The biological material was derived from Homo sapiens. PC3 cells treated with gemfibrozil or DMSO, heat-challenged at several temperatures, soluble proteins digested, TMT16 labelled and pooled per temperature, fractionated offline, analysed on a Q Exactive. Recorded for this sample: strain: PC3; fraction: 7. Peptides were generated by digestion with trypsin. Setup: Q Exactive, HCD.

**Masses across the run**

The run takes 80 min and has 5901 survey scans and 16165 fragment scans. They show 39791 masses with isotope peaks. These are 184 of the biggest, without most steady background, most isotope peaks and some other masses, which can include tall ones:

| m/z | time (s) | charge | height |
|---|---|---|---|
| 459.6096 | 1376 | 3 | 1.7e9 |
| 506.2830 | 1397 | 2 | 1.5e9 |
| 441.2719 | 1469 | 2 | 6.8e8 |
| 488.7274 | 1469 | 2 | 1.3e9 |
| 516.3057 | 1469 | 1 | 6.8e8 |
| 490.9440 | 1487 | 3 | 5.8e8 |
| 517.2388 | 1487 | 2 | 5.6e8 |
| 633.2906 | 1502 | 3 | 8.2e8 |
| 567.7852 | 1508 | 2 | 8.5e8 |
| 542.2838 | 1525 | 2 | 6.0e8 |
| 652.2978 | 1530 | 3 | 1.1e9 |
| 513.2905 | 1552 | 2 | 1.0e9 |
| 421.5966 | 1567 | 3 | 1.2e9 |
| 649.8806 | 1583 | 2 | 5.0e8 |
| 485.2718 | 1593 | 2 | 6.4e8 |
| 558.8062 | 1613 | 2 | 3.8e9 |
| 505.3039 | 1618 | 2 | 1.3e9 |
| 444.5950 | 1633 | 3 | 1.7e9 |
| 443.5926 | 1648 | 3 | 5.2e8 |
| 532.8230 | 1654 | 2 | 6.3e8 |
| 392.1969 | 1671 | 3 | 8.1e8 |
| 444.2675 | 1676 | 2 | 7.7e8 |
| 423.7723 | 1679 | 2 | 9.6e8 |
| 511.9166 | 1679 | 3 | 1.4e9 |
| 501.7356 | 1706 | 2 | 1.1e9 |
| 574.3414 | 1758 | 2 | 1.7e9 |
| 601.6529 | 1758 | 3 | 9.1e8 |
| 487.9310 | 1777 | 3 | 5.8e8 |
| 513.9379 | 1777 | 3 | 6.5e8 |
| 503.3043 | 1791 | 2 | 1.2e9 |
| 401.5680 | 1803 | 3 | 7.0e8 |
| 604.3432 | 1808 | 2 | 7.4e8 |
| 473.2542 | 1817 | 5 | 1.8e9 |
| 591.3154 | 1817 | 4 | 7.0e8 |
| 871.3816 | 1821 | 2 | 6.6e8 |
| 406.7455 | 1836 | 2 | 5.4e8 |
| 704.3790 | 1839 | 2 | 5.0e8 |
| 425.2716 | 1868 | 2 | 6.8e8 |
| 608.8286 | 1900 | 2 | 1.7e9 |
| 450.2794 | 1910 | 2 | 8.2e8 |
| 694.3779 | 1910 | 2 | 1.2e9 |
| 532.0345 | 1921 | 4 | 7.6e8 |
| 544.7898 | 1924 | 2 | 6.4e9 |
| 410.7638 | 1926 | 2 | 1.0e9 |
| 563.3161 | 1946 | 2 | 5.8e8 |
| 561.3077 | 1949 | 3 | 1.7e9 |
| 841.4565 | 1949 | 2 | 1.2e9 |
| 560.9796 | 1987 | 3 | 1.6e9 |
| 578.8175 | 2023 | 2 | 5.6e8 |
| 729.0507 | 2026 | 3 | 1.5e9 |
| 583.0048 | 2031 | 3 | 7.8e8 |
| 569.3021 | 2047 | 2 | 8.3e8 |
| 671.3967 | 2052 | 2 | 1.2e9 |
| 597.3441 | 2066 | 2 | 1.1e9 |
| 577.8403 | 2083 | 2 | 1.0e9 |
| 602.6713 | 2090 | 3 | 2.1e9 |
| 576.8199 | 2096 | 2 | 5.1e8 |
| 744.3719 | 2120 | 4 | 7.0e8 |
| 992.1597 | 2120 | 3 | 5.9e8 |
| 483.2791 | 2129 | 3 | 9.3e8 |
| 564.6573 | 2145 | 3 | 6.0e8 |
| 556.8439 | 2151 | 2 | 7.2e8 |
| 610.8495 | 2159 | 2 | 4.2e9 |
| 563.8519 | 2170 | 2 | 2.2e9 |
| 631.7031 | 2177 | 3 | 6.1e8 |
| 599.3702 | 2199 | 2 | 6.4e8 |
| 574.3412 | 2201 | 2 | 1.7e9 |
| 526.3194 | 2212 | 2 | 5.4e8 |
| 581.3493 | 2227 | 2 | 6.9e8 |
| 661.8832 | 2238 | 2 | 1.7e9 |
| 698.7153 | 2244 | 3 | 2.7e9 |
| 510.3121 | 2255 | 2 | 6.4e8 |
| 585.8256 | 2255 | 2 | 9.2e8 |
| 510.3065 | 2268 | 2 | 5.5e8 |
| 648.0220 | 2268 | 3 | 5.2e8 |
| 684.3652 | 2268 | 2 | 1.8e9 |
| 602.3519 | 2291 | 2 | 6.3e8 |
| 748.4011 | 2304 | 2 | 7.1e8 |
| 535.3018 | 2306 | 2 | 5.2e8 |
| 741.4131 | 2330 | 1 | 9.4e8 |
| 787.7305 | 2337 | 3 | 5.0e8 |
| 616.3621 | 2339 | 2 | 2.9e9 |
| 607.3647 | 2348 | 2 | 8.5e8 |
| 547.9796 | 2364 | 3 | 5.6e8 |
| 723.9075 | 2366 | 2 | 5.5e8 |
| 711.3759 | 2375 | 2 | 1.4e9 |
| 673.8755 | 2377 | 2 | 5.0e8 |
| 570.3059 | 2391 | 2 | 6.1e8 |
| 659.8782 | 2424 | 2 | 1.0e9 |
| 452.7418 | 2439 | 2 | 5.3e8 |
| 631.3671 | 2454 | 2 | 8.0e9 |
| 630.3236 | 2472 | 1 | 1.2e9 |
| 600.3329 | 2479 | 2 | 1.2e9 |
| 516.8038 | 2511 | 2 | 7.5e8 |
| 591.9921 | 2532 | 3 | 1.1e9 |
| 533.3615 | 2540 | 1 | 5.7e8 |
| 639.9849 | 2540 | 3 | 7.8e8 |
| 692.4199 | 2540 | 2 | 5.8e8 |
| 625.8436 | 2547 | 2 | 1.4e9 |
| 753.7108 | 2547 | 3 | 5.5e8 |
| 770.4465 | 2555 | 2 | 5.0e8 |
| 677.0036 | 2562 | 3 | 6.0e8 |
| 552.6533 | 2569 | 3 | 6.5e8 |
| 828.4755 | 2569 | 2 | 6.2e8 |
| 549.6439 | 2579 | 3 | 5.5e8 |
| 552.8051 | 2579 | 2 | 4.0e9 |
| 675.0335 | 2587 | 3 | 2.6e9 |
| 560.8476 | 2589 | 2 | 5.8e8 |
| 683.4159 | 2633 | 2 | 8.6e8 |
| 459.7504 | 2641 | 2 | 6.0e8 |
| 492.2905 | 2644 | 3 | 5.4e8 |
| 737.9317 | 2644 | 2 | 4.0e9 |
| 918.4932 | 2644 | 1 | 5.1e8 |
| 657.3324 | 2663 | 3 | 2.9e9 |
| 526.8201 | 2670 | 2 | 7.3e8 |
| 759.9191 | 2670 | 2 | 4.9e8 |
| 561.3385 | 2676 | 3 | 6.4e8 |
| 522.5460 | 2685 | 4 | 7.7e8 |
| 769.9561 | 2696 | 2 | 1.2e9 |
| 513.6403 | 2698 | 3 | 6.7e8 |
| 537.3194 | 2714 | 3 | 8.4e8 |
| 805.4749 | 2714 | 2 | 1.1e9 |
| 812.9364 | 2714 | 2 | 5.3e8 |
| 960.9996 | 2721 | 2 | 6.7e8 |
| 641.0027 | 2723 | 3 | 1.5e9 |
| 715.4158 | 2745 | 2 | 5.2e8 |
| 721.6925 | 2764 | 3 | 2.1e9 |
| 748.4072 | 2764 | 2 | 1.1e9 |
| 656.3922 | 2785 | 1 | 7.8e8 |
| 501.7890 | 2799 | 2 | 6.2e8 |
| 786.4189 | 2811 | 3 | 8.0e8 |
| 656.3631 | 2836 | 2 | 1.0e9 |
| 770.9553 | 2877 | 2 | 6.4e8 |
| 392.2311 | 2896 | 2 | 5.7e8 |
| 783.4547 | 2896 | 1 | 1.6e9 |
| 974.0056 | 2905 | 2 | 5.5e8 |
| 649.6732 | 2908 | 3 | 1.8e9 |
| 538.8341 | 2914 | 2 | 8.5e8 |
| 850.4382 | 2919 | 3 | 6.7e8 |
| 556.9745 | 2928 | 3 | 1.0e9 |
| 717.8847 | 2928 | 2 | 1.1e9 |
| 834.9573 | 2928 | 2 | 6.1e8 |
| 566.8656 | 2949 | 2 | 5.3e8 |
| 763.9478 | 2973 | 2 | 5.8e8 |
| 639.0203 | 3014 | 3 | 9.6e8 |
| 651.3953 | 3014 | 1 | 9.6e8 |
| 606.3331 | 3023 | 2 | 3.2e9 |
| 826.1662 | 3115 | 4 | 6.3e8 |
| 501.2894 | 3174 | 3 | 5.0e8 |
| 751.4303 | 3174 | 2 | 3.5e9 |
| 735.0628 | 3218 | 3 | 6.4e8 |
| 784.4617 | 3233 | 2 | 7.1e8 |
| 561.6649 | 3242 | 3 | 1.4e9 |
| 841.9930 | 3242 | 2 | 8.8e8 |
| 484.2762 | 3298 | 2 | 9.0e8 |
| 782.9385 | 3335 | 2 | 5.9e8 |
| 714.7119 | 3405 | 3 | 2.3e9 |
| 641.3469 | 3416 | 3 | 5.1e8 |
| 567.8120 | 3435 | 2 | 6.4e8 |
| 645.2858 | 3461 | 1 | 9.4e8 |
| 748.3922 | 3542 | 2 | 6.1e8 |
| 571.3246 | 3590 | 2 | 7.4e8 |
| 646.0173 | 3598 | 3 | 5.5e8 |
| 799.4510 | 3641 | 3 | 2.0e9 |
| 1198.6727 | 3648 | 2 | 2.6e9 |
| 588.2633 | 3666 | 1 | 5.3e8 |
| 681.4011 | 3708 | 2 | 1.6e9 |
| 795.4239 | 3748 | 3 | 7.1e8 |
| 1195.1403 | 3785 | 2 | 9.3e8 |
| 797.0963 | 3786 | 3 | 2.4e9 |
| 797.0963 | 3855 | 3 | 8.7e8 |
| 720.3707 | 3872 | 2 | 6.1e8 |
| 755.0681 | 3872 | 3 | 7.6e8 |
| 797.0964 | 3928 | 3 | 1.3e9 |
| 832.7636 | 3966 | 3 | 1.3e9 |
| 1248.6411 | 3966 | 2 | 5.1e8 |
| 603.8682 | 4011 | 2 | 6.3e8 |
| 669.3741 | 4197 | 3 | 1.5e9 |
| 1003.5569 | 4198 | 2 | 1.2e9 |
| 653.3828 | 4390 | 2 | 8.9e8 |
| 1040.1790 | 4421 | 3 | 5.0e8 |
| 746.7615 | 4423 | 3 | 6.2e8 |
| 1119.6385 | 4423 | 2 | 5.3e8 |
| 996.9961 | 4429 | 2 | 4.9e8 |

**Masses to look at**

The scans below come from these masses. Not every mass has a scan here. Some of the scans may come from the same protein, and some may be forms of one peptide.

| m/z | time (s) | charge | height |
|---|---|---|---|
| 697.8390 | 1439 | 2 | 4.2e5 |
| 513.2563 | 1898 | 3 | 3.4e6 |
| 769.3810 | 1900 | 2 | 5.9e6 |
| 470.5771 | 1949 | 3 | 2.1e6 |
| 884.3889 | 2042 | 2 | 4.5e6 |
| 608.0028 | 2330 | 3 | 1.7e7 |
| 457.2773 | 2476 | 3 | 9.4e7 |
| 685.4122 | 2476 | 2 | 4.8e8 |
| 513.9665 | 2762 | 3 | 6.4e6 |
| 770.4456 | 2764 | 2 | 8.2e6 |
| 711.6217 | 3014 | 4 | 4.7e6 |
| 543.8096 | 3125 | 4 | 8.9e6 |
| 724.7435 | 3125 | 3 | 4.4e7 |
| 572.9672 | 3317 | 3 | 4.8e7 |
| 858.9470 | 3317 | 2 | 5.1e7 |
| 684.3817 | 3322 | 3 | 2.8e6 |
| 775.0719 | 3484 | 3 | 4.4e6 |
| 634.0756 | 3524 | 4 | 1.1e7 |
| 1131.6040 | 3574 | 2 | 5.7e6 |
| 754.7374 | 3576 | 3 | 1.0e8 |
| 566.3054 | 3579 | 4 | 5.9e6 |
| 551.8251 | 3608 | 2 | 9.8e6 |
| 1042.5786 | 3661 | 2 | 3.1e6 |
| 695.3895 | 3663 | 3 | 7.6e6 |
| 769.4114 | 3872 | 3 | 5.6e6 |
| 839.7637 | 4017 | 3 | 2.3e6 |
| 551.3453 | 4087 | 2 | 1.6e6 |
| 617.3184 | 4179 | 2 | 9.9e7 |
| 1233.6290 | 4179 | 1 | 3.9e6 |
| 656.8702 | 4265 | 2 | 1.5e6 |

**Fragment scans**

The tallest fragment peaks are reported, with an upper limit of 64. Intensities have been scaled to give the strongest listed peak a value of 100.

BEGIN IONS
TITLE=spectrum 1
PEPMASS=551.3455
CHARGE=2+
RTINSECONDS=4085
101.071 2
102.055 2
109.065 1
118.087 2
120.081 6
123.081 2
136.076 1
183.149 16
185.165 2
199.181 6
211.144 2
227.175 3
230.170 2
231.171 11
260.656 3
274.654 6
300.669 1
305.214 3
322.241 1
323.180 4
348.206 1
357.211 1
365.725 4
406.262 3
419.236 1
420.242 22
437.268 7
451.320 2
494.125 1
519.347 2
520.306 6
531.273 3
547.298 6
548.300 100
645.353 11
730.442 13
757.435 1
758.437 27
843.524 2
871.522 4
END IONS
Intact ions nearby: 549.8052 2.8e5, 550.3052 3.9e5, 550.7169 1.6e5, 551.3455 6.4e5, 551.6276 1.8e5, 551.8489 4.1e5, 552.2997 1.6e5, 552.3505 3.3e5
Matches: {"(+304.21)-DQPIILV": 0.99}
Peak identities: 118.087 y1, 231.171 y2, 420.242 b1, 548.300 b2, 645.353 b3, 758.437 b4, 871.522 b5, 531.273 b2-17, 520.306 a2, 730.442 a4, 843.524 a5, 183.149 int(PI-28), 199.181 int(II-28), 211.144 int(PI), 227.175 int(II), 101.071 imm. Q, 305.214 whole tag

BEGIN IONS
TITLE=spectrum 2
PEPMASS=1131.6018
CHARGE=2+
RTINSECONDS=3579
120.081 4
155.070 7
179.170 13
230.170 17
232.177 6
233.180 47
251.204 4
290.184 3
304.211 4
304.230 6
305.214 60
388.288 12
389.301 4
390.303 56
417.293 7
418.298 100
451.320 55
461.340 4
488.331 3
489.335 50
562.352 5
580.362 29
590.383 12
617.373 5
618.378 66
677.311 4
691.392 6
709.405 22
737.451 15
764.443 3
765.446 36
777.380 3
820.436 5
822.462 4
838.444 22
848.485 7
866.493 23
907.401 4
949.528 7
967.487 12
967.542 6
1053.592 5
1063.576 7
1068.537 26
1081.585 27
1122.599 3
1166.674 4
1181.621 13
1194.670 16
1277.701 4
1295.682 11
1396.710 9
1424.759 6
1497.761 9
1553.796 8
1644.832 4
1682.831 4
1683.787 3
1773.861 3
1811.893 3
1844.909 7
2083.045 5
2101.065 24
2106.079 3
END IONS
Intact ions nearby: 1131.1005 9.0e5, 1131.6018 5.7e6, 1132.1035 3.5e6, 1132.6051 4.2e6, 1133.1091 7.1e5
Matches: {"(+304.21)-IAEFTTNLTEEEEK(+304.21)": 0.99}
Peak identities: 451.320 y1, 580.362 y2, 709.405 y3, 838.444 y4, 967.487 y5, 1068.537 y6, 1181.621 y7, 1396.710 y9, 1497.761 y10, 1644.832 y11, 1773.861 y12, 1844.909 y13, 418.298 b1, 489.335 b2, 618.378 b3, 765.446 b4, 866.493 b5, 967.542 b6, 1081.585 b7, 1194.670 b8, 1424.759 b10, 1553.796 b11, 1682.831 b12, 1811.893 b13, 562.352 y2-18, 691.392 y3-18, 820.436 y4-18, 848.485 b5-18, 949.528 b6-18, 1063.576 b7-18, 1277.701 b9-18, 390.303 a1, 461.340 a2, 590.383 a3, 737.451 a4, 1053.592 a7, 1166.674 a8, 1122.599 precursor-18(2+), 120.081 imm. F, 305.214 whole tag

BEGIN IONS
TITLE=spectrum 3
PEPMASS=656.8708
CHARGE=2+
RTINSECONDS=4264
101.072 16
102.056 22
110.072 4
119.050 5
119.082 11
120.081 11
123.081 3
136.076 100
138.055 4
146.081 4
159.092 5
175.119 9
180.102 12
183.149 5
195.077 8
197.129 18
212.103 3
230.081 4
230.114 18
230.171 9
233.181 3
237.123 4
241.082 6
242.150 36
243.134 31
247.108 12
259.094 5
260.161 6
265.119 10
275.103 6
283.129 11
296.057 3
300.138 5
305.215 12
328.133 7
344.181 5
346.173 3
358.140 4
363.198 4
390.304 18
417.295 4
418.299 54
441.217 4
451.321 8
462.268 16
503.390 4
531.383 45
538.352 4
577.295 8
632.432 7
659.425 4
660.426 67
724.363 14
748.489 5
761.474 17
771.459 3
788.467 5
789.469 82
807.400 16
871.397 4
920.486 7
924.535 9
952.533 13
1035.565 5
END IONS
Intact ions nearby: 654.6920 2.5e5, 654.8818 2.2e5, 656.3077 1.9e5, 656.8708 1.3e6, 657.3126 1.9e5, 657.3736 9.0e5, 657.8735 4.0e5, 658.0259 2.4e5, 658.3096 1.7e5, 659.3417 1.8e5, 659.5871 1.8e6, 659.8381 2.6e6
Matches: {"(+304.21)-LLEEYTQL": 0.99}
Peak identities: 260.161 y2, 418.299 b1, 531.383 b2, 660.426 b3, 789.469 b4, 952.533 b5, 242.150 y2-18, 243.134 y2-17, 344.181 y3-17, 771.459 b4-18, 1035.565 b6-18, 390.304 a1, 503.390 a2, 632.432 a3, 761.474 a4, 924.535 a5, 212.103 int(TQ-18), 230.114 int(TQ), 237.123 int(YT-28), 241.082 int(EE-18), 247.108 int(YT-18), 259.094 int(EE), 265.119 int(YT), 101.072 imm. Q, 102.056 imm. E, 136.076 imm. Y, 305.215 whole tag

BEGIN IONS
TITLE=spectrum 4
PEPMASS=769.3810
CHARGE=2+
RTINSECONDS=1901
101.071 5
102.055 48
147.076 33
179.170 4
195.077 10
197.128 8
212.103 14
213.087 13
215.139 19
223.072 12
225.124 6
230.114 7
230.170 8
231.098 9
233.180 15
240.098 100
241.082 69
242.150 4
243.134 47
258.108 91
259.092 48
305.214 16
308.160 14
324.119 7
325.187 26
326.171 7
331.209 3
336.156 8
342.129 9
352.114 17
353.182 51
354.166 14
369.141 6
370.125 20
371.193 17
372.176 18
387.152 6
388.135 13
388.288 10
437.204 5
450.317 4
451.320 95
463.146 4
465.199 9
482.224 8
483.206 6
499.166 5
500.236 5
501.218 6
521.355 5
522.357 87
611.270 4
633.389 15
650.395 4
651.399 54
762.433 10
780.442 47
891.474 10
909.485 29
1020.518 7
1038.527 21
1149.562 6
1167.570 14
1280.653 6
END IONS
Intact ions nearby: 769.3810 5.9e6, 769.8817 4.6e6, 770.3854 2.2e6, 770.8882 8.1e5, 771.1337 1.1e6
Matches: {"EQLEEEEEAK(+304.21)": 0.99}
Peak identities: 451.320 y1, 522.357 y2, 651.399 y3, 780.442 y4, 909.485 y5, 1038.527 y6, 1167.570 y7, 1280.653 y8, 258.108 b2, 371.193 b3, 500.236 b4, 633.389 y3-18, 762.433 y4-18, 891.474 y5-18, 1020.518 y6-18, 1149.562 y7-18, 240.098 b2-18, 241.082 b2-17, 353.182 b3-18, 354.166 b3-17, 482.224 b4-18, 483.206 b4-17, 611.270 b5-18, 102.055 a1, 230.114 a2, 215.139 int(LE-28), 225.124 int(LE-18), 231.098 int(EE-28), 242.150 int(QL), 243.134 int(LE), 259.092 int(EE), 370.125 int(EEE-18), 372.176 int(LEE), 388.135 int(EEE), 501.218 int(LEEE), 101.071 imm. Q, 305.214 whole tag

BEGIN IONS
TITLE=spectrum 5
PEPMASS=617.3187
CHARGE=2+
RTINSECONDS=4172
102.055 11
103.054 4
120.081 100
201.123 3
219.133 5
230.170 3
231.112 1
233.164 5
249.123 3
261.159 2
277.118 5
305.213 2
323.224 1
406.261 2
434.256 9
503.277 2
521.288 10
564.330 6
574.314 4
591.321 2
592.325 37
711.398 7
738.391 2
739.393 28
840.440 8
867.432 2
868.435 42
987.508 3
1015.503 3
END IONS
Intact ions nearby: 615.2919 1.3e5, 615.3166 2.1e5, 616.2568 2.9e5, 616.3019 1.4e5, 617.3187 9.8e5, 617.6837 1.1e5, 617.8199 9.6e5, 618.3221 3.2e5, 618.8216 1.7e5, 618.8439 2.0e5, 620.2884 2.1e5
Matches: {"(+304.21)-ESAFEFLS": 0.99}
Peak identities: 219.133 y2, 434.256 b1, 521.288 b2, 592.325 b3, 739.393 b4, 868.435 b5, 1015.503 b6, 201.123 y2-18, 503.277 b2-18, 574.314 b3-18, 406.261 a1, 564.330 a3, 711.398 a4, 840.440 a5, 987.508 a6, 233.164 int(FL-28), 249.123 int(FE-28), 261.159 int(FL), 277.118 int(FE), 102.055 imm. E, 120.081 imm. F, 305.213 whole tag

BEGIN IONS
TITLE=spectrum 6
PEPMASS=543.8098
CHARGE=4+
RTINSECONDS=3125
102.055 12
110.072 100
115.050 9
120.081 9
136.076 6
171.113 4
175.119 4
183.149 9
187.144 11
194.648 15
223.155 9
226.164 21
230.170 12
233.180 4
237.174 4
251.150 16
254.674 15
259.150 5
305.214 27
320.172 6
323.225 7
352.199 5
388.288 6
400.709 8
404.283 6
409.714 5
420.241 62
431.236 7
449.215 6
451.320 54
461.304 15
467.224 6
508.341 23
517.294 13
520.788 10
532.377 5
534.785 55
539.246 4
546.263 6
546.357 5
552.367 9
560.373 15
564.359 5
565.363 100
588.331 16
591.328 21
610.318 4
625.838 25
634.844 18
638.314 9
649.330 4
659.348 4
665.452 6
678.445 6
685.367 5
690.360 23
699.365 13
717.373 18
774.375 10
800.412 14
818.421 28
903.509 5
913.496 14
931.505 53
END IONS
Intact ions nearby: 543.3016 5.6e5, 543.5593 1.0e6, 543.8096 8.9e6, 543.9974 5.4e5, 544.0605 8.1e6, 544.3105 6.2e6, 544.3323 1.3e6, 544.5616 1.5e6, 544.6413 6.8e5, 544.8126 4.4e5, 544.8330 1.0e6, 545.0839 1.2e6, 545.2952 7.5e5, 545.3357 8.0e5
Matches: {"(+304.21)-DPAETLHLSEPLGGK(+304.21)": 0.99}
Peak identities: 451.320 y1, 226.164 y1(2+), 508.341 y2, 254.674 y2(2+), 565.363 y3, 678.445 y4, 420.241 b1, 517.294 b2, 588.331 b3, 717.373 b4, 818.421 b5, 931.505 b6, 534.785 b7(2+), 591.328 b8(2+), 634.844 b9(2+), 699.365 b10(2+), 800.412 b5-18, 913.496 b6-18, 625.838 b9-18(2+), 690.360 b10-18(2+), 903.509 a6, 115.050 int(GG), 171.113 int(LG), 223.155 int(LH-28), 251.150 int(LH), 352.199 int(TLH), 467.224 int(HLSE), 649.330 int(PAETLH), 102.055 imm. E, 110.072 imm. H, 305.214 whole tag

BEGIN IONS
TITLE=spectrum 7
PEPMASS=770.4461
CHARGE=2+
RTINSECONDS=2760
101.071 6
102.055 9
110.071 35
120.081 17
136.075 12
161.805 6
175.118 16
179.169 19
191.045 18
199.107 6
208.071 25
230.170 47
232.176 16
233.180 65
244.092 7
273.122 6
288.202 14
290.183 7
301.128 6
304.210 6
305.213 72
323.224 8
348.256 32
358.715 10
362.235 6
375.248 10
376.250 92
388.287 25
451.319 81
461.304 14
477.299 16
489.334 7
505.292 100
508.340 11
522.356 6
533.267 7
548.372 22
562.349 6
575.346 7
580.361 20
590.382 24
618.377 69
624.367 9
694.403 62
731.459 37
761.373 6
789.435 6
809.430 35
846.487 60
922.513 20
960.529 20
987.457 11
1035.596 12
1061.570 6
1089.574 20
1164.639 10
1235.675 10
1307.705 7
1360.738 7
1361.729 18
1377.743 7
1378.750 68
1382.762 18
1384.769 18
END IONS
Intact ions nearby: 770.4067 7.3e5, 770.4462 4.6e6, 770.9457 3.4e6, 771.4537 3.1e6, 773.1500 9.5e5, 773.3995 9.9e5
Matches: {"(+304.21)-AELLDNEK(+304.21)": 0.99}
Peak identities: 451.319 y1, 580.361 y2, 694.403 y3, 809.430 y4, 922.513 y5, 1035.596 y6, 1164.639 y7, 376.250 b1, 505.292 b2, 618.377 b3, 731.459 b4, 846.487 b5, 960.529 b6, 1089.574 b7, 562.349 y2-18, 348.256 a1, 477.299 a2, 590.382 a3, 1061.570 a7, 244.092 int(NE), 102.055 imm. E, 305.213 whole tag

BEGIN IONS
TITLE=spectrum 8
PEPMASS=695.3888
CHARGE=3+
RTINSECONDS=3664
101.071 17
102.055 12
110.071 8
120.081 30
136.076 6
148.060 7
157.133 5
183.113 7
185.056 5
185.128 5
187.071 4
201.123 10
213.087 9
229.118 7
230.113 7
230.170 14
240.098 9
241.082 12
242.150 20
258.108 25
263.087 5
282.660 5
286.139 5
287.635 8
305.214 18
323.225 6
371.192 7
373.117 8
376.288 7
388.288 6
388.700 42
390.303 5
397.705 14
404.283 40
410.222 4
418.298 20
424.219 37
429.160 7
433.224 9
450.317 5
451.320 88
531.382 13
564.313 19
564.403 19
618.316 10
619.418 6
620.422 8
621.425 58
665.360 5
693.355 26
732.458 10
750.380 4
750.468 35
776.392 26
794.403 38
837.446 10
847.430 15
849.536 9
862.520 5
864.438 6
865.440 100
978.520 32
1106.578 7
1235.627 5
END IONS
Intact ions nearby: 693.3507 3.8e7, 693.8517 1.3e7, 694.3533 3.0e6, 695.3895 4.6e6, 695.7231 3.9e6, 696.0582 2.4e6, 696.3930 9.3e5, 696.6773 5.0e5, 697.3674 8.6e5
Matches: {"(+304.21)-VC(+57.02)ETALQEVEGLK(+304.21)": 0.99}
Peak identities: 451.320 y1, 564.403 y2, 621.425 y3, 750.468 y4, 849.536 y5, 404.283 b1, 564.313 b2, 693.355 b3, 794.403 b4, 865.440 b5, 978.520 b6, 1106.578 b7, 1235.627 b8, 732.458 y4-18, 776.392 b4-18, 847.430 b5-18, 376.288 a1, 665.360 a3, 837.446 a5, 157.133 int(AL-28), 185.128 int(AL), 187.071 int(EG), 201.123 int(EV-28), 229.118 int(EV), 230.113 int(QE-28), 240.098 int(QE-18), 242.150 int(LQ), 258.108 int(QE), 286.139 int(VEG), 371.192 int(LQE), 101.071 imm. Q, 102.055 imm. E, 305.214 whole tag

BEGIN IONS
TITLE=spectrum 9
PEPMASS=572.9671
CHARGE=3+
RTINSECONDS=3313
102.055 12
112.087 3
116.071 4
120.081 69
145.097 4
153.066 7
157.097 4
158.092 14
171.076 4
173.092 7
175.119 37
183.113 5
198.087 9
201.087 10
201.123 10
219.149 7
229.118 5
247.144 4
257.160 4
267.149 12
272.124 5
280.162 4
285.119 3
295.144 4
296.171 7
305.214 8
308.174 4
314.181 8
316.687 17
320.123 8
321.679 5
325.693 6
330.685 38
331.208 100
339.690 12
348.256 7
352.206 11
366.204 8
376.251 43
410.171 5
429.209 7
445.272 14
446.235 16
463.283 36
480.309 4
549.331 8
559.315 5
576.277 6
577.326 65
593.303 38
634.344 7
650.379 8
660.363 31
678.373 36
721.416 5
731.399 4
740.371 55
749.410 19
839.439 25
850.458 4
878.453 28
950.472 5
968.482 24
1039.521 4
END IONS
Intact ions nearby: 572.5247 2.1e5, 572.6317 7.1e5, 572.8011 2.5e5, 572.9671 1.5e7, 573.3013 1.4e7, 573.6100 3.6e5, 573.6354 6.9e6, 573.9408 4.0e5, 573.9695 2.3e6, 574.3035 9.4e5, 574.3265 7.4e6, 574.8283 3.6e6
Matches: {"(+304.21)-ASNTAEVFFDGVR": 0.99}
Peak identities: 175.119 y1, 331.208 y3, 446.235 y4, 593.303 y5, 740.371 y6, 839.439 y7, 968.482 y8, 1039.521 y9, 376.251 b1, 463.283 b2, 577.326 b3, 678.373 b4, 749.410 b5, 878.453 b6, 158.092 y1-17, 257.160 y2-17, 314.181 y3-17, 429.209 y4-17, 576.277 y5-17, 950.472 y8-18, 445.272 b2-18, 559.315 b3-18, 660.363 b4-18, 731.399 b5-18, 348.256 a1, 549.331 a3, 650.379 a4, 721.416 a5, 850.458 a6, 145.097 int(TA-28), 157.097 int(GV), 173.092 int(TA), 201.087 int(AE), 201.123 int(EV-28), 219.149 int(VF-28), 229.118 int(EV), 247.144 int(VF), 267.149 int(FF-28), 272.124 int(DGV), 295.144 int(FF), 320.123 int(FDG), 410.171 int(FFD), 102.055 imm. E, 112.087 imm. R-17, 120.081 imm. F, 305.214 whole tag

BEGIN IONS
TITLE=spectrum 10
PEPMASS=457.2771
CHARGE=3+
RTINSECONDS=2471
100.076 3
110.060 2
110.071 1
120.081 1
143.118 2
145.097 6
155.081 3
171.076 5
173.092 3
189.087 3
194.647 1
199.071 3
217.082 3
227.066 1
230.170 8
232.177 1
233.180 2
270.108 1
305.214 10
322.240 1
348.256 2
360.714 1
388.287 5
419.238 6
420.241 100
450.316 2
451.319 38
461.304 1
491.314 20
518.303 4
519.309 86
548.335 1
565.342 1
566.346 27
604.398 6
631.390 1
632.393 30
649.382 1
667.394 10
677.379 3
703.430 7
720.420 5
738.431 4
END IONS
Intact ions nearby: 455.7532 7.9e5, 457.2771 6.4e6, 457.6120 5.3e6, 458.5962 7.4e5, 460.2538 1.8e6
Matches: {"(+304.21)-DVIATDK(+304.21)": 0.99}
Peak identities: 451.319 y1, 566.346 y2, 667.394 y3, 738.431 y4, 420.241 b1, 519.309 b2, 632.393 b3, 703.430 b4, 548.335 y2-18, 649.382 y3-18, 720.420 y4-18, 360.714 y4-18(2+), 491.314 a2, 604.398 a3, 145.097 int(AT-28), 155.081 int(AT-18), 173.092 int(AT), 189.087 int(TD-28), 199.071 int(TD-18), 217.082 int(TD), 305.214 whole tag

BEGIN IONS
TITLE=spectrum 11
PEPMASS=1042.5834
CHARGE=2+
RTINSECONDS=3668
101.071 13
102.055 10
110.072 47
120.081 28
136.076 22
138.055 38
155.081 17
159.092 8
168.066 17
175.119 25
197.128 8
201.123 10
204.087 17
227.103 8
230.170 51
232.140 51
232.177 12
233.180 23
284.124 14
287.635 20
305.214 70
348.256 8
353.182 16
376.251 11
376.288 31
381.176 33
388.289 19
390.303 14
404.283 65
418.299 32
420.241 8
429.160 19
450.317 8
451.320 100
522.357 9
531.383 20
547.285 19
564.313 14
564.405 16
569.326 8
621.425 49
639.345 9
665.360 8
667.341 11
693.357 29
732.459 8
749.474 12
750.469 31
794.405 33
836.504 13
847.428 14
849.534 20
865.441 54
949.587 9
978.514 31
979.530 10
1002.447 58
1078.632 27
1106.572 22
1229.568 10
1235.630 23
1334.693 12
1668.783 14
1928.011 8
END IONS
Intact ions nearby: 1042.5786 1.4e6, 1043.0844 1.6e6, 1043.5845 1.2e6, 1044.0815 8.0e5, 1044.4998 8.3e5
The same neutral mass as scan 8, in a different charge state and at about the same time. Recurring here: that scan's b5, b6, b8, y1, y2, y3, y4 and y5.
Matches: {"(+304.21)-VC(+57.02)ETALQEVEGLK(+304.21)": 0.99}
Peak identities: 451.320 y1, 564.405 y2, 621.425 y3, 750.469 y4, 849.534 y5, 404.283 b1, 564.313 b2, 693.357 b3, 794.405 b4, 865.441 b5, 978.514 b6, 1235.630 b8, 1334.693 b9, 732.459 y4-18, 847.428 b5-18, 376.288 a1, 665.360 a3, 101.071 imm. Q, 102.055 imm. E, 305.214 whole tag

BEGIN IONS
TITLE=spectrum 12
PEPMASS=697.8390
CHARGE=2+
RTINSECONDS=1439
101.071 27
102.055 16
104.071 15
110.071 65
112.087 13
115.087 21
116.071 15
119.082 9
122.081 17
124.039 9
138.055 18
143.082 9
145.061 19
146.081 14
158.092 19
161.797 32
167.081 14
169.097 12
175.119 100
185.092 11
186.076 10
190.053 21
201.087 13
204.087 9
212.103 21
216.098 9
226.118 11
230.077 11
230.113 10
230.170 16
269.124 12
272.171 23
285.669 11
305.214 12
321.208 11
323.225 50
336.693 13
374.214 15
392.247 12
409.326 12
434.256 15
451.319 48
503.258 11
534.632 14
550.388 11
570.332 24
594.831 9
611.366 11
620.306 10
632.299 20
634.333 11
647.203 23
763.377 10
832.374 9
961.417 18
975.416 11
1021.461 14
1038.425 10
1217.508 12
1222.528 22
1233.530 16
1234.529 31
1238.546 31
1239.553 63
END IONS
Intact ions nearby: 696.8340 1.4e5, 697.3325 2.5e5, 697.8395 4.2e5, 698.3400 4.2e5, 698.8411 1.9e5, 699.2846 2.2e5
Matches: {"(+304.21)-EEAEEEAQR": 0.99}
Peak identities: 175.119 y1, 374.214 y3, 503.258 y4, 632.299 y5, 832.374 y7, 961.417 y8, 434.256 b1, 634.333 b3, 763.377 b4, 1021.461 b6, 158.092 y1-17, 101.071 imm. Q, 102.055 imm. E, 112.087 imm. R-17, 305.214 whole tag

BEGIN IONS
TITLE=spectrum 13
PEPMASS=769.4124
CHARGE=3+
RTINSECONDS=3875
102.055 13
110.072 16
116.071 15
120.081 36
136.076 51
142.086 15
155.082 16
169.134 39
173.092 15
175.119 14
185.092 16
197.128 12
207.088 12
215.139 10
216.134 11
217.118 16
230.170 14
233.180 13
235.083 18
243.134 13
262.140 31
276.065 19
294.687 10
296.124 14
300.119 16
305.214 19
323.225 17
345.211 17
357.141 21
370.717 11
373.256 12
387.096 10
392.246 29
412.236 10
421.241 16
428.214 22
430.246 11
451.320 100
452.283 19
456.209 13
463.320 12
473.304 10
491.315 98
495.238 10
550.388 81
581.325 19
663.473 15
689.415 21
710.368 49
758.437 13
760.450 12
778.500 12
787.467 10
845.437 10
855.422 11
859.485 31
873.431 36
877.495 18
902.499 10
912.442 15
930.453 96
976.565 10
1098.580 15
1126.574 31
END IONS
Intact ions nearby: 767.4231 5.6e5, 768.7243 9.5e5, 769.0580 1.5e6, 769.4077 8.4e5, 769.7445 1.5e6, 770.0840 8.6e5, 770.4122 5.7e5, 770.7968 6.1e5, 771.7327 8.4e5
Matches: {"(+304.21)-FEEYGPVIEC(+57.02)DIVK(+304.21)": 0.99}
Peak identities: 451.320 y1, 550.388 y2, 663.473 y3, 778.500 y4, 452.283 b1, 581.325 b2, 710.368 b3, 873.431 b4, 930.453 b5, 1126.574 b7, 855.422 b4-18, 912.442 b5-18, 845.437 a4, 1098.580 a7, 102.055 imm. E, 120.081 imm. F, 136.076 imm. Y, 305.214 whole tag

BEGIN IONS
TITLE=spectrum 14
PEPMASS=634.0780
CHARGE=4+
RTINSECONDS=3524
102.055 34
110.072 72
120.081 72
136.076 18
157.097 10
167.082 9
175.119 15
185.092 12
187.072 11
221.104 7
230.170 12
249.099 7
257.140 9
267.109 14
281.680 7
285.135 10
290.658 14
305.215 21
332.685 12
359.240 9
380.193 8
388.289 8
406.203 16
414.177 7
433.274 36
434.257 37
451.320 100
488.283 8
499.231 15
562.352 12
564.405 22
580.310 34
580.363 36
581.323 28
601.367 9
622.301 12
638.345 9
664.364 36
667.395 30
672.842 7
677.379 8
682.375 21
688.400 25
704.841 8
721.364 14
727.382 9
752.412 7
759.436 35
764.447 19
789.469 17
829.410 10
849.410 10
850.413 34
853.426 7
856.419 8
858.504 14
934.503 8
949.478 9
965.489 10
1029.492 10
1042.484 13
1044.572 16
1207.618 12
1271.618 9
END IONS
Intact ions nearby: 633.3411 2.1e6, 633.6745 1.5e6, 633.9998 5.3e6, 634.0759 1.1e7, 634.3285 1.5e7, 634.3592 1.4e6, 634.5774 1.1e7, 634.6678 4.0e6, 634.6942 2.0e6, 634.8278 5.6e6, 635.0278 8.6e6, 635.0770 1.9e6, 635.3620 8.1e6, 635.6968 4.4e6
Matches: {"(+304.21)-EFTM(+15.99)AEIEHFVDPSEK(+304.21)": 0.90}
Peak identities: 451.320 y1, 580.363 y2, 667.395 y3, 764.447 y4, 434.257 b1, 581.323 b2, 682.375 b3, 829.410 b4, 1029.492 b6, 1271.618 b8, 704.841 b9(2+), 562.352 y2-18, 281.680 y2-18(2+), 664.364 b3-18, 965.489 b6-64, 1207.618 b8-64, 157.097 int(PS-28), 167.082 int(PS-18), 185.092 int(PS), 249.099 int(EH-18), 257.140 int(HF-28), 267.109 int(EH), 285.135 int(HF), 380.193 int(IEH), 414.177 int(EHF), 499.231 int(HFVD), 102.055 imm. E, 110.072 imm. H, 120.081 imm. F, 305.215 whole tag

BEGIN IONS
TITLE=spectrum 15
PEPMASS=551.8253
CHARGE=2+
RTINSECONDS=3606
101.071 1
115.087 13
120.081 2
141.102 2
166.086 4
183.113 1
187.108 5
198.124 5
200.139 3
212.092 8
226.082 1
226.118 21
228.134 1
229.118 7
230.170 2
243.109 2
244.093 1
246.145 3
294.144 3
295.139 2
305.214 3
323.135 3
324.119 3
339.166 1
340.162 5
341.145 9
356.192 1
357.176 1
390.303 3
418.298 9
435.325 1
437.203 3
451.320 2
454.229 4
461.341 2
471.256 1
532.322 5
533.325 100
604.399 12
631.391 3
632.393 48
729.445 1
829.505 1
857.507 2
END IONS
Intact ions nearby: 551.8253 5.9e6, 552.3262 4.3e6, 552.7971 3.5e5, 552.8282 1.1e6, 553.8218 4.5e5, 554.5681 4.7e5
Matches: {"(+304.21)-LDVPQNL": 0.95}
Peak identities: 246.145 y2, 471.256 y4, 418.298 b1, 533.325 b2, 632.393 b3, 729.445 b4, 857.507 b5, 228.134 y2-18, 229.118 y2-17, 356.192 y3-18, 357.176 y3-17, 454.229 y4-17, 390.303 a1, 604.399 a3, 829.505 a5, 198.124 int(PQ-28), 226.118 int(PQ), 243.109 int(QN), 340.162 int(PQN), 101.071 imm. Q, 305.214 whole tag

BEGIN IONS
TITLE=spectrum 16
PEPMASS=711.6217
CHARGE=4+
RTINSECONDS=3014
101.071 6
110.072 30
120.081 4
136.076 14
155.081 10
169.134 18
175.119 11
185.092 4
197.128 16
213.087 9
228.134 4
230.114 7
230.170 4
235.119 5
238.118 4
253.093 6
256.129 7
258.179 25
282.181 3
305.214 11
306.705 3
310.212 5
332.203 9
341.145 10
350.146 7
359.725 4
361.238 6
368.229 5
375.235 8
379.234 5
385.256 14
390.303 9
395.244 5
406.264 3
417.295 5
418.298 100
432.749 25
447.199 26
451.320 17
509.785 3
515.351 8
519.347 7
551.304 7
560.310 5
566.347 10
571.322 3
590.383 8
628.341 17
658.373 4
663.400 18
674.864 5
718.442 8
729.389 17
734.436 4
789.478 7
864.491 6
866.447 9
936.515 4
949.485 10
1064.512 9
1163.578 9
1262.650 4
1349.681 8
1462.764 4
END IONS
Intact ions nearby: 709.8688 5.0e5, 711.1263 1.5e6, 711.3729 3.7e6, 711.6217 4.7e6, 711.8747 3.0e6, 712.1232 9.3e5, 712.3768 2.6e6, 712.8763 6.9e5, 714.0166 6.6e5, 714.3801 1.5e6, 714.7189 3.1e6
Matches: {"(+304.21)-LPPHDPGTPVLSVVDM(+15.99)HTGGEPLR isolated at M+2": 0.90}
Peak identities: 175.119 y1, 385.256 y3, 571.322 y5, 628.341 y6, 729.389 y7, 866.447 y8, 418.298 b1, 515.351 b2, 375.235 b4(2+), 864.491 b5, 432.749 b5(2+), 509.785 b7(2+), 560.310 b8(2+), 658.373 b10(2+), 368.229 y3-17, 949.485 y9-64, 1064.512 y10-64, 1163.578 y11-64, 1262.650 y12-64, 1349.681 y13-64, 1462.764 y14-64, 551.304 b8-18(2+), 390.303 a1, 155.081 int(PG), 169.134 int(PV-28), 185.092 int(DP-28), 197.128 int(PV), 213.087 int(DP), 235.119 int(PH), 238.118 int(PGT-18), 253.093 int(HD), 256.129 int(PGT), 310.212 int(PVL), 341.145 int(GGEP), 350.146 int(PHD), 447.199 int(PPHD), 110.072 imm. H, 305.214 whole tag

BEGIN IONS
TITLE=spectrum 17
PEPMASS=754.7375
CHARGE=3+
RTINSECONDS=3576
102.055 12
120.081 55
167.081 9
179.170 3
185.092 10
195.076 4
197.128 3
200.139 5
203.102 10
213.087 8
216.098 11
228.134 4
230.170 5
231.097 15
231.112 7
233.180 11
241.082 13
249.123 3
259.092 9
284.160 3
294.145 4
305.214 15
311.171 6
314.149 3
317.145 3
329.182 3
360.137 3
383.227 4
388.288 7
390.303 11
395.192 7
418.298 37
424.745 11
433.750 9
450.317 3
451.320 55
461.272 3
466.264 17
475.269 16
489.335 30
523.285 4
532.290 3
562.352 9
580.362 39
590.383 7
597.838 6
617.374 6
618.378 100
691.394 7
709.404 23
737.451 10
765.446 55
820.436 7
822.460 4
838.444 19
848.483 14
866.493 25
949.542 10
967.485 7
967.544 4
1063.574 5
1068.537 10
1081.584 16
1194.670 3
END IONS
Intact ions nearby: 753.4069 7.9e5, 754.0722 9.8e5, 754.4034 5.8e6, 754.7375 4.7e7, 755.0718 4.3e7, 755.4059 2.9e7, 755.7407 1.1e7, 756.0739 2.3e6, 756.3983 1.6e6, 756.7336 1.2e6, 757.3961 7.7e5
The same neutral mass as scan 2, at another charge and at about the same time. Shared peaks include that scan's b7, b8, y1, y2, y3, y4, y5 and y6.
Matches: {"(+304.21)-IAEFTTNLTEEEEK(+304.21)": 0.99}
Peak identities: 451.320 y1, 580.362 y2, 709.404 y3, 838.444 y4, 967.485 y5, 1068.537 y6, 418.298 b1, 489.335 b2, 618.378 b3, 765.446 b4, 866.493 b5, 967.544 b6, 1081.584 b7, 1194.670 b8, 562.352 y2-18, 691.394 y3-18, 820.436 y4-18, 848.483 b5-18, 1063.574 b7-18, 390.303 a1, 590.383 a3, 737.451 a4, 185.092 int(TT-18), 200.139 int(NL-28), 203.102 int(TT), 213.087 int(TE-18), 216.098 int(TN), 228.134 int(NL), 231.097 int(TE), 231.112 int(FT-18), 241.082 int(EE-18), 249.123 int(FT), 259.092 int(EE), 311.171 int(TNL-18), 317.145 int(TTN), 329.182 int(TNL), 360.137 int(TEE), 102.055 imm. E, 120.081 imm. F, 305.214 whole tag

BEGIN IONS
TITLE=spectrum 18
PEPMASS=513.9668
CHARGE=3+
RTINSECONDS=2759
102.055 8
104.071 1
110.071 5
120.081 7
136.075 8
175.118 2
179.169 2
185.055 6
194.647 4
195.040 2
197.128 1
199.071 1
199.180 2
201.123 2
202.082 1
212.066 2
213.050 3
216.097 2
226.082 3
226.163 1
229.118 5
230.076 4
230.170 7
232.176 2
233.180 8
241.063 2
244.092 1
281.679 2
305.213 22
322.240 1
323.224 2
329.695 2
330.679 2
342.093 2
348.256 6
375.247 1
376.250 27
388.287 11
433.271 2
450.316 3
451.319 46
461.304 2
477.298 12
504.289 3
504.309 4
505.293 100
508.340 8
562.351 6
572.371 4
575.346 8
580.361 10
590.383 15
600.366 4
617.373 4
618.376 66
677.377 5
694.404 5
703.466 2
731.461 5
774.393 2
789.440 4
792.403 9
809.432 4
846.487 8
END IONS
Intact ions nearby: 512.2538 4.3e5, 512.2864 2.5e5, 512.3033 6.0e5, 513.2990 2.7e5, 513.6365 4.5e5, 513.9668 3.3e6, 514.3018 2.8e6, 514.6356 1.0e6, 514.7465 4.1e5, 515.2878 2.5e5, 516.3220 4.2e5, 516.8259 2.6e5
Same neutral mass as scan 7, in a different charge state and at about the same time. The peaks in common include that scan's b2, b3, b4, b5, y1, y2, y3 and y4.
Matches: {"(+304.21)-AELLDNEK(+304.21)": 0.99}
Peak identities: 451.319 y1, 226.163 y1(2+), 580.361 y2, 694.404 y3, 809.432 y4, 376.250 b1, 505.293 b2, 618.376 b3, 731.461 b4, 846.487 b5, 562.351 y2-18, 281.679 y2-18(2+), 677.377 y3-17, 792.403 y4-17, 600.366 b3-18, 348.256 a1, 477.298 a2, 590.383 a3, 703.466 a4, 201.123 int(LD-28), 202.082 int(DN-28), 216.097 int(NE-28), 226.082 int(NE-18), 229.118 int(LD), 230.076 int(DN), 244.092 int(NE), 102.055 imm. E, 305.213 whole tag

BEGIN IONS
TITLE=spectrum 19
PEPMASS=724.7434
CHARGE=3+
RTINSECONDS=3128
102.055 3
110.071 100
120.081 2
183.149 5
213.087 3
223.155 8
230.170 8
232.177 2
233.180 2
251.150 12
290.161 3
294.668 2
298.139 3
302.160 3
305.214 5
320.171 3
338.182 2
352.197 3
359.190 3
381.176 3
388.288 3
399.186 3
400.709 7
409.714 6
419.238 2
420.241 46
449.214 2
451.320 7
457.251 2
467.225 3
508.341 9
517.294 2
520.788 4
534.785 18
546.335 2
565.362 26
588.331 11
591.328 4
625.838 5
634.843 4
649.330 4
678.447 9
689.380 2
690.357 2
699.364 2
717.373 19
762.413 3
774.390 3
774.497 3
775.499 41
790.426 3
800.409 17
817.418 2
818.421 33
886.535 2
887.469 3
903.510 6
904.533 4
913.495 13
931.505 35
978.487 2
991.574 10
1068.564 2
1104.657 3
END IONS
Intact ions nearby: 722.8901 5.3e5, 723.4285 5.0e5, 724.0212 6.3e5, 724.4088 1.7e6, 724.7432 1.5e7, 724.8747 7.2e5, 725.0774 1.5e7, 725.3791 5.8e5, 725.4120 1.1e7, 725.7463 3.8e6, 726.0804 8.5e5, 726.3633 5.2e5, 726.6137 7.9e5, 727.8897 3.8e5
The same neutral mass as scan 6, in a different charge state and at about the same time. The peaks in common include that scan's b7(2+), b8(2+), b9(2+), b10(2+), y1, y2, y3 and y4.
Matches: {"(+304.21)-DPAETLHLSEPLGGK(+304.21)": 0.99}
Peak identities: 451.320 y1, 508.341 y2, 565.362 y3, 678.447 y4, 775.499 y5, 904.533 y6, 991.574 y7, 1104.657 y8, 420.241 b1, 517.294 b2, 588.331 b3, 717.373 b4, 818.421 b5, 931.505 b6, 1068.564 b7, 534.785 b7(2+), 591.328 b8(2+), 634.843 b9(2+), 699.364 b10(2+), 886.535 y6-18, 800.409 b5-18, 913.495 b6-18, 625.838 b9-18(2+), 690.357 b10-18(2+), 689.380 a4, 790.426 a5, 903.510 a6, 223.155 int(LH-28), 251.150 int(LH), 298.139 int(PAE), 320.171 int(HLS-18), 338.182 int(HLS), 352.197 int(TLH), 399.186 int(PAET), 467.225 int(HLSE), 649.330 int(PAETLH), 102.055 imm. E, 110.071 imm. H, 305.214 whole tag

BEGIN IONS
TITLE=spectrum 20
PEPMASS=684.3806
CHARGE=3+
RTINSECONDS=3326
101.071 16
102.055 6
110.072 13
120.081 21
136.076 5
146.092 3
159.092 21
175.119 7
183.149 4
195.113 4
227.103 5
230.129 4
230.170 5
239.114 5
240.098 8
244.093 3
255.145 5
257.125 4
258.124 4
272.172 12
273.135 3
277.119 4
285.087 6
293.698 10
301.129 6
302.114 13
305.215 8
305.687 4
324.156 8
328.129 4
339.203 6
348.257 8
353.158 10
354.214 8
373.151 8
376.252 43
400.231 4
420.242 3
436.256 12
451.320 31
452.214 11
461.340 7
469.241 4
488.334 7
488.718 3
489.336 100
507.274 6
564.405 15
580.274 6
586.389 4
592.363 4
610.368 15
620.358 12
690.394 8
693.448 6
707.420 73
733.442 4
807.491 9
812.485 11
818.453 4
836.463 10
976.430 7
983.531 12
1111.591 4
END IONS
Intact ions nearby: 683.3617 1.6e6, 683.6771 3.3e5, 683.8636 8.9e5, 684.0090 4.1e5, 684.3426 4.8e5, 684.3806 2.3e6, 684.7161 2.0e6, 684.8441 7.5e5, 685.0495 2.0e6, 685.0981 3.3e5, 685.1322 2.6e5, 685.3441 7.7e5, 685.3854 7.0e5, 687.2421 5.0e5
Matches: {"(+304.21)-ALPPEQQFEPPLQPR": 0.99}
Peak identities: 175.119 y1, 272.172 y2, 400.231 y3, 610.368 y5, 305.687 y5(2+), 707.420 y6, 354.214 y6(2+), 836.463 y7, 983.531 y8, 1111.591 y9, 376.252 b1, 489.336 b2, 586.389 b3, 812.485 b5, 255.145 y2-17, 690.394 y6-17, 818.453 y7-18, 348.257 a1, 461.340 a2, 195.113 int(PP), 227.103 int(PE), 257.125 int(QQ), 277.119 int(FE), 324.156 int(PPE), 339.203 int(PLQ), 436.256 int(PPLQ), 452.214 int(PPEQ), 580.274 int(PPEQQ), 101.071 imm. Q, 102.055 imm. E, 120.081 imm. F, 305.215 whole tag

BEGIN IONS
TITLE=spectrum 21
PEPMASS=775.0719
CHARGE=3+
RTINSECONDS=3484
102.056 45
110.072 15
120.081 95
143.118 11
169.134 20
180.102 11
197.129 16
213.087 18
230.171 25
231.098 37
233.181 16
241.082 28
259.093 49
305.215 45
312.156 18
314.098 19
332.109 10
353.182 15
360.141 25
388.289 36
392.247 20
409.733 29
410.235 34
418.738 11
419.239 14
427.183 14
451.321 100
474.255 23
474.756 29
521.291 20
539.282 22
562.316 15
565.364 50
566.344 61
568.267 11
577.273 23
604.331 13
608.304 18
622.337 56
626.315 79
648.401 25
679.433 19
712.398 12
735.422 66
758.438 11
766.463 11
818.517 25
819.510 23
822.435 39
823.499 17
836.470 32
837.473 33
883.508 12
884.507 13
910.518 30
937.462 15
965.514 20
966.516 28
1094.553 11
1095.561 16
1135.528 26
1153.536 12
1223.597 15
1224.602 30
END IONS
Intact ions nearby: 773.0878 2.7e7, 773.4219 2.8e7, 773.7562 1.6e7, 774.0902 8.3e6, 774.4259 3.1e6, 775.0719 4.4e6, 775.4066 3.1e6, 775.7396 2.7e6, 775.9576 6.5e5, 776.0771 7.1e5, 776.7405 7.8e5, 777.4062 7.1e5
Matches: {"(+304.21)-SM(+15.99)SPVDDTFISGSLDK(+304.21)": 0.99}
Peak identities: 451.321 y1, 566.344 y2, 679.433 y3, 766.463 y4, 910.518 y6, 392.247 b1, 539.282 b2, 626.315 b3, 822.435 b5, 937.462 b6, 1153.536 b8, 562.316 b3-64, 608.304 b3-18, 758.438 b5-64, 1135.528 b8-18, 312.156 int(PVD), 314.098 int(DDT-18), 332.109 int(DDT), 427.183 int(PVDD), 120.081 imm. F, 305.215 whole tag

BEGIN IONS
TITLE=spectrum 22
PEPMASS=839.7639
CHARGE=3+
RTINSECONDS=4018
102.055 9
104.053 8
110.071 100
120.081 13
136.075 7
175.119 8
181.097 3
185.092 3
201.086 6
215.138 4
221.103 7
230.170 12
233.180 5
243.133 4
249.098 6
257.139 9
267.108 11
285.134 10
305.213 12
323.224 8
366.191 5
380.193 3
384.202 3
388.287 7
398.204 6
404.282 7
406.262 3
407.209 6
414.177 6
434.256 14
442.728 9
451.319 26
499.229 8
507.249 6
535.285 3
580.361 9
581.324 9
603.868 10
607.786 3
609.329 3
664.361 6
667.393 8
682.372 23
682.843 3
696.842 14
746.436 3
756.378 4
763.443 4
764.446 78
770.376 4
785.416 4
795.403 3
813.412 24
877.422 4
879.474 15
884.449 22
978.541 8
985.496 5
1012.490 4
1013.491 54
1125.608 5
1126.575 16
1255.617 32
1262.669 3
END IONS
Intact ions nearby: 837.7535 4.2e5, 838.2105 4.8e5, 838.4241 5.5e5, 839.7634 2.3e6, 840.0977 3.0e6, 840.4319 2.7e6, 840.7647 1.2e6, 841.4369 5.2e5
Relative to scan 14, the neutral mass is about 16.01 Da lighter. Recurring here: that scan's b1, b2, b3, y1, y2, y3 and y4. Moved by the same mass, divided by the ion's charge: that scan's b4 to 813.412, b6 to 1013.491, b8 to 1255.617, b9(2+) to 696.842.
Matches: {"(+304.21)-EFTMAEIEHFVDPSEK(+304.21)": 0.99}
Peak identities: 451.319 y1, 580.361 y2, 667.393 y3, 764.446 y4, 879.474 y5, 978.541 y6, 1125.608 y7, 1262.669 y8, 434.256 b1, 581.324 b2, 682.372 b3, 813.412 b4, 884.449 b5, 1013.491 b6, 1126.575 b7, 1255.617 b8, 696.842 b9(2+), 770.376 b10(2+), 877.422 b12(2+), 746.436 y4-18, 664.361 b3-18, 795.403 b4-18, 406.262 a1, 785.416 a4, 985.496 a6, 185.092 int(PS), 201.086 int(AE), 215.138 int(EI-28), 243.133 int(EI), 249.098 int(EH-18), 257.139 int(HF-28), 267.108 int(EH), 285.134 int(HF), 380.193 int(IEH), 384.202 int(HFV), 414.177 int(EHF), 499.229 int(HFVD), 102.055 imm. E, 104.053 imm. M, 110.071 imm. H, 120.081 imm. F, 305.213 whole tag

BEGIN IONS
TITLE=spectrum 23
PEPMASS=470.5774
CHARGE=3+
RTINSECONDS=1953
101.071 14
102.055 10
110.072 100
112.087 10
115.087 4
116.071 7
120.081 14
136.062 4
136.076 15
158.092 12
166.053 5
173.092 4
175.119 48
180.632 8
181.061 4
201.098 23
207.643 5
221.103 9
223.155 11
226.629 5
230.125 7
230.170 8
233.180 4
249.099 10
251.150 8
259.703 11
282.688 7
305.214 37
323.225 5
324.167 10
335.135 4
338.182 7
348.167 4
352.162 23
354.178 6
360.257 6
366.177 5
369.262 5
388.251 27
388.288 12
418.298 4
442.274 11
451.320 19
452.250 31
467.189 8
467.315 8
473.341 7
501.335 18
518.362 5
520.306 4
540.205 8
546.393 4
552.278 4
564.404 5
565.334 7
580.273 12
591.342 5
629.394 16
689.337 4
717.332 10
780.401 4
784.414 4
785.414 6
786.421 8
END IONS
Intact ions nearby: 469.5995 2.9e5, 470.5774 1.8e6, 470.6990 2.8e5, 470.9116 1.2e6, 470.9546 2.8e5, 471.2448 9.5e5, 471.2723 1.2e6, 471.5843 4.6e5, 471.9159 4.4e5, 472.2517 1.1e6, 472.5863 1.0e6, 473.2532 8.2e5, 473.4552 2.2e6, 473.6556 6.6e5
Matches: no reliable match

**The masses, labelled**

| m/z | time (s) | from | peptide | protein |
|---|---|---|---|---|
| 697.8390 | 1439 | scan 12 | (+304.21)-EEAEEEAQR | MYH9 |
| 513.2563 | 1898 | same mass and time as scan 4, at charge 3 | EQLEEEEEAK(+304.21) | MYH9 |
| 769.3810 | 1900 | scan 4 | EQLEEEEEAK(+304.21) | MYH9 |
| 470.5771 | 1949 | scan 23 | no label | - |
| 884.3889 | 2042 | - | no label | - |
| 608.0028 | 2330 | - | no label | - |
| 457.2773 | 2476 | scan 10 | (+304.21)-DVIATDK(+304.21) | MDH1 |
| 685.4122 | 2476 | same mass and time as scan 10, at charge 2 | (+304.21)-DVIATDK(+304.21) | MDH1 |
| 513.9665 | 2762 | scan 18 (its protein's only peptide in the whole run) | (+304.21)-AELLDNEK(+304.21) | CACYBP (rests on one peptide) |
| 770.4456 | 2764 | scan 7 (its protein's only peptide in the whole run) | (+304.21)-AELLDNEK(+304.21) | CACYBP (rests on one peptide) |
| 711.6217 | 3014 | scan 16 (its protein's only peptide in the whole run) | (+304.21)-LPPHDPGTPVLSVVDM(+15.99)HTGGEPLR isolated at M+2 | L3HYPDH (rests on one peptide) |
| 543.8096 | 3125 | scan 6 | (+304.21)-DPAETLHLSEPLGGK(+304.21) | NIT1 |
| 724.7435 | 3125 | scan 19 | (+304.21)-DPAETLHLSEPLGGK(+304.21) | NIT1 |
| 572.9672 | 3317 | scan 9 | (+304.21)-ASNTAEVFFDGVR | ACADVL |
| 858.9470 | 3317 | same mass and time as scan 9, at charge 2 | (+304.21)-ASNTAEVFFDGVR | ACADVL |
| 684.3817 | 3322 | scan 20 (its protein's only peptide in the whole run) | (+304.21)-ALPPEQQFEPPLQPR | ADO (rests on one peptide) |
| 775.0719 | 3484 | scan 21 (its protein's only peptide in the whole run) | (+304.21)-SM(+15.99)SPVDDTFISGSLDK(+304.21) | WDR82 (rests on one peptide) |
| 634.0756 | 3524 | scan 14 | (+304.21)-EFTM(+15.99)AEIEHFVDPSEK(+304.21) | GARS1 |
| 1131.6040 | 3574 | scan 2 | (+304.21)-IAEFTTNLTEEEEK(+304.21) | MYH9 |
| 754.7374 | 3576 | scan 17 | (+304.21)-IAEFTTNLTEEEEK(+304.21) | MYH9 |
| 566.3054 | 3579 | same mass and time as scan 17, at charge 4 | (+304.21)-IAEFTTNLTEEEEK(+304.21) | MYH9 |
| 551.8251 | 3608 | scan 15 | (+304.21)-LDVPQNL | ALCAM |
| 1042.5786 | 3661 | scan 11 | (+304.21)-VC(+57.02)ETALQEVEGLK(+304.21) | ALCAM |
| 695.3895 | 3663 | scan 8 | (+304.21)-VC(+57.02)ETALQEVEGLK(+304.21) | ALCAM |
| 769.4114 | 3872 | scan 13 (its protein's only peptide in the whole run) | (+304.21)-FEEYGPVIEC(+57.02)DIVK(+304.21) | RBM4B (or a close relative) (rests on one peptide) |
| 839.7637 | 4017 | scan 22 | (+304.21)-EFTMAEIEHFVDPSEK(+304.21) | GARS1 |
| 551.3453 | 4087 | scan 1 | (+304.21)-DQPIILV | MDH1 |
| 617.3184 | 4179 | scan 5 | (+304.21)-ESAFEFLS | MDH1 |
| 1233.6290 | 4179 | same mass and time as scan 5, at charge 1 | (+304.21)-ESAFEFLS | MDH1 |
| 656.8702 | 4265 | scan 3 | (+304.21)-LLEEYTQL | NIT1 |

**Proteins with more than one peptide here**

- Scans 1, 5 and 10: 3 peptides of Malate dehydrogenase, cytoplasmic (MDH1, P40925). These scans cover residues 33-39, 67-73 and 325-332 of its 334 residues.
- Scans 2, 4, 12 and 17: 3 peptides of Myosin-9 (MYH9, P35579). These scans cover residues 1001-1014, 1343-1352 and 1880-1888 of its 1960 residues.
- Scans 3, 6 and 19: 2 peptides of Deaminated glutathione amidase (NIT1, Q86X76). These scans cover residues 94-116 of its 327 residues.
- Scans 8, 11 and 15: 2 peptides of CD166 antigen (ALCAM, Q13740). These scans cover residues 45-51 and 391-403 of its 583 residues.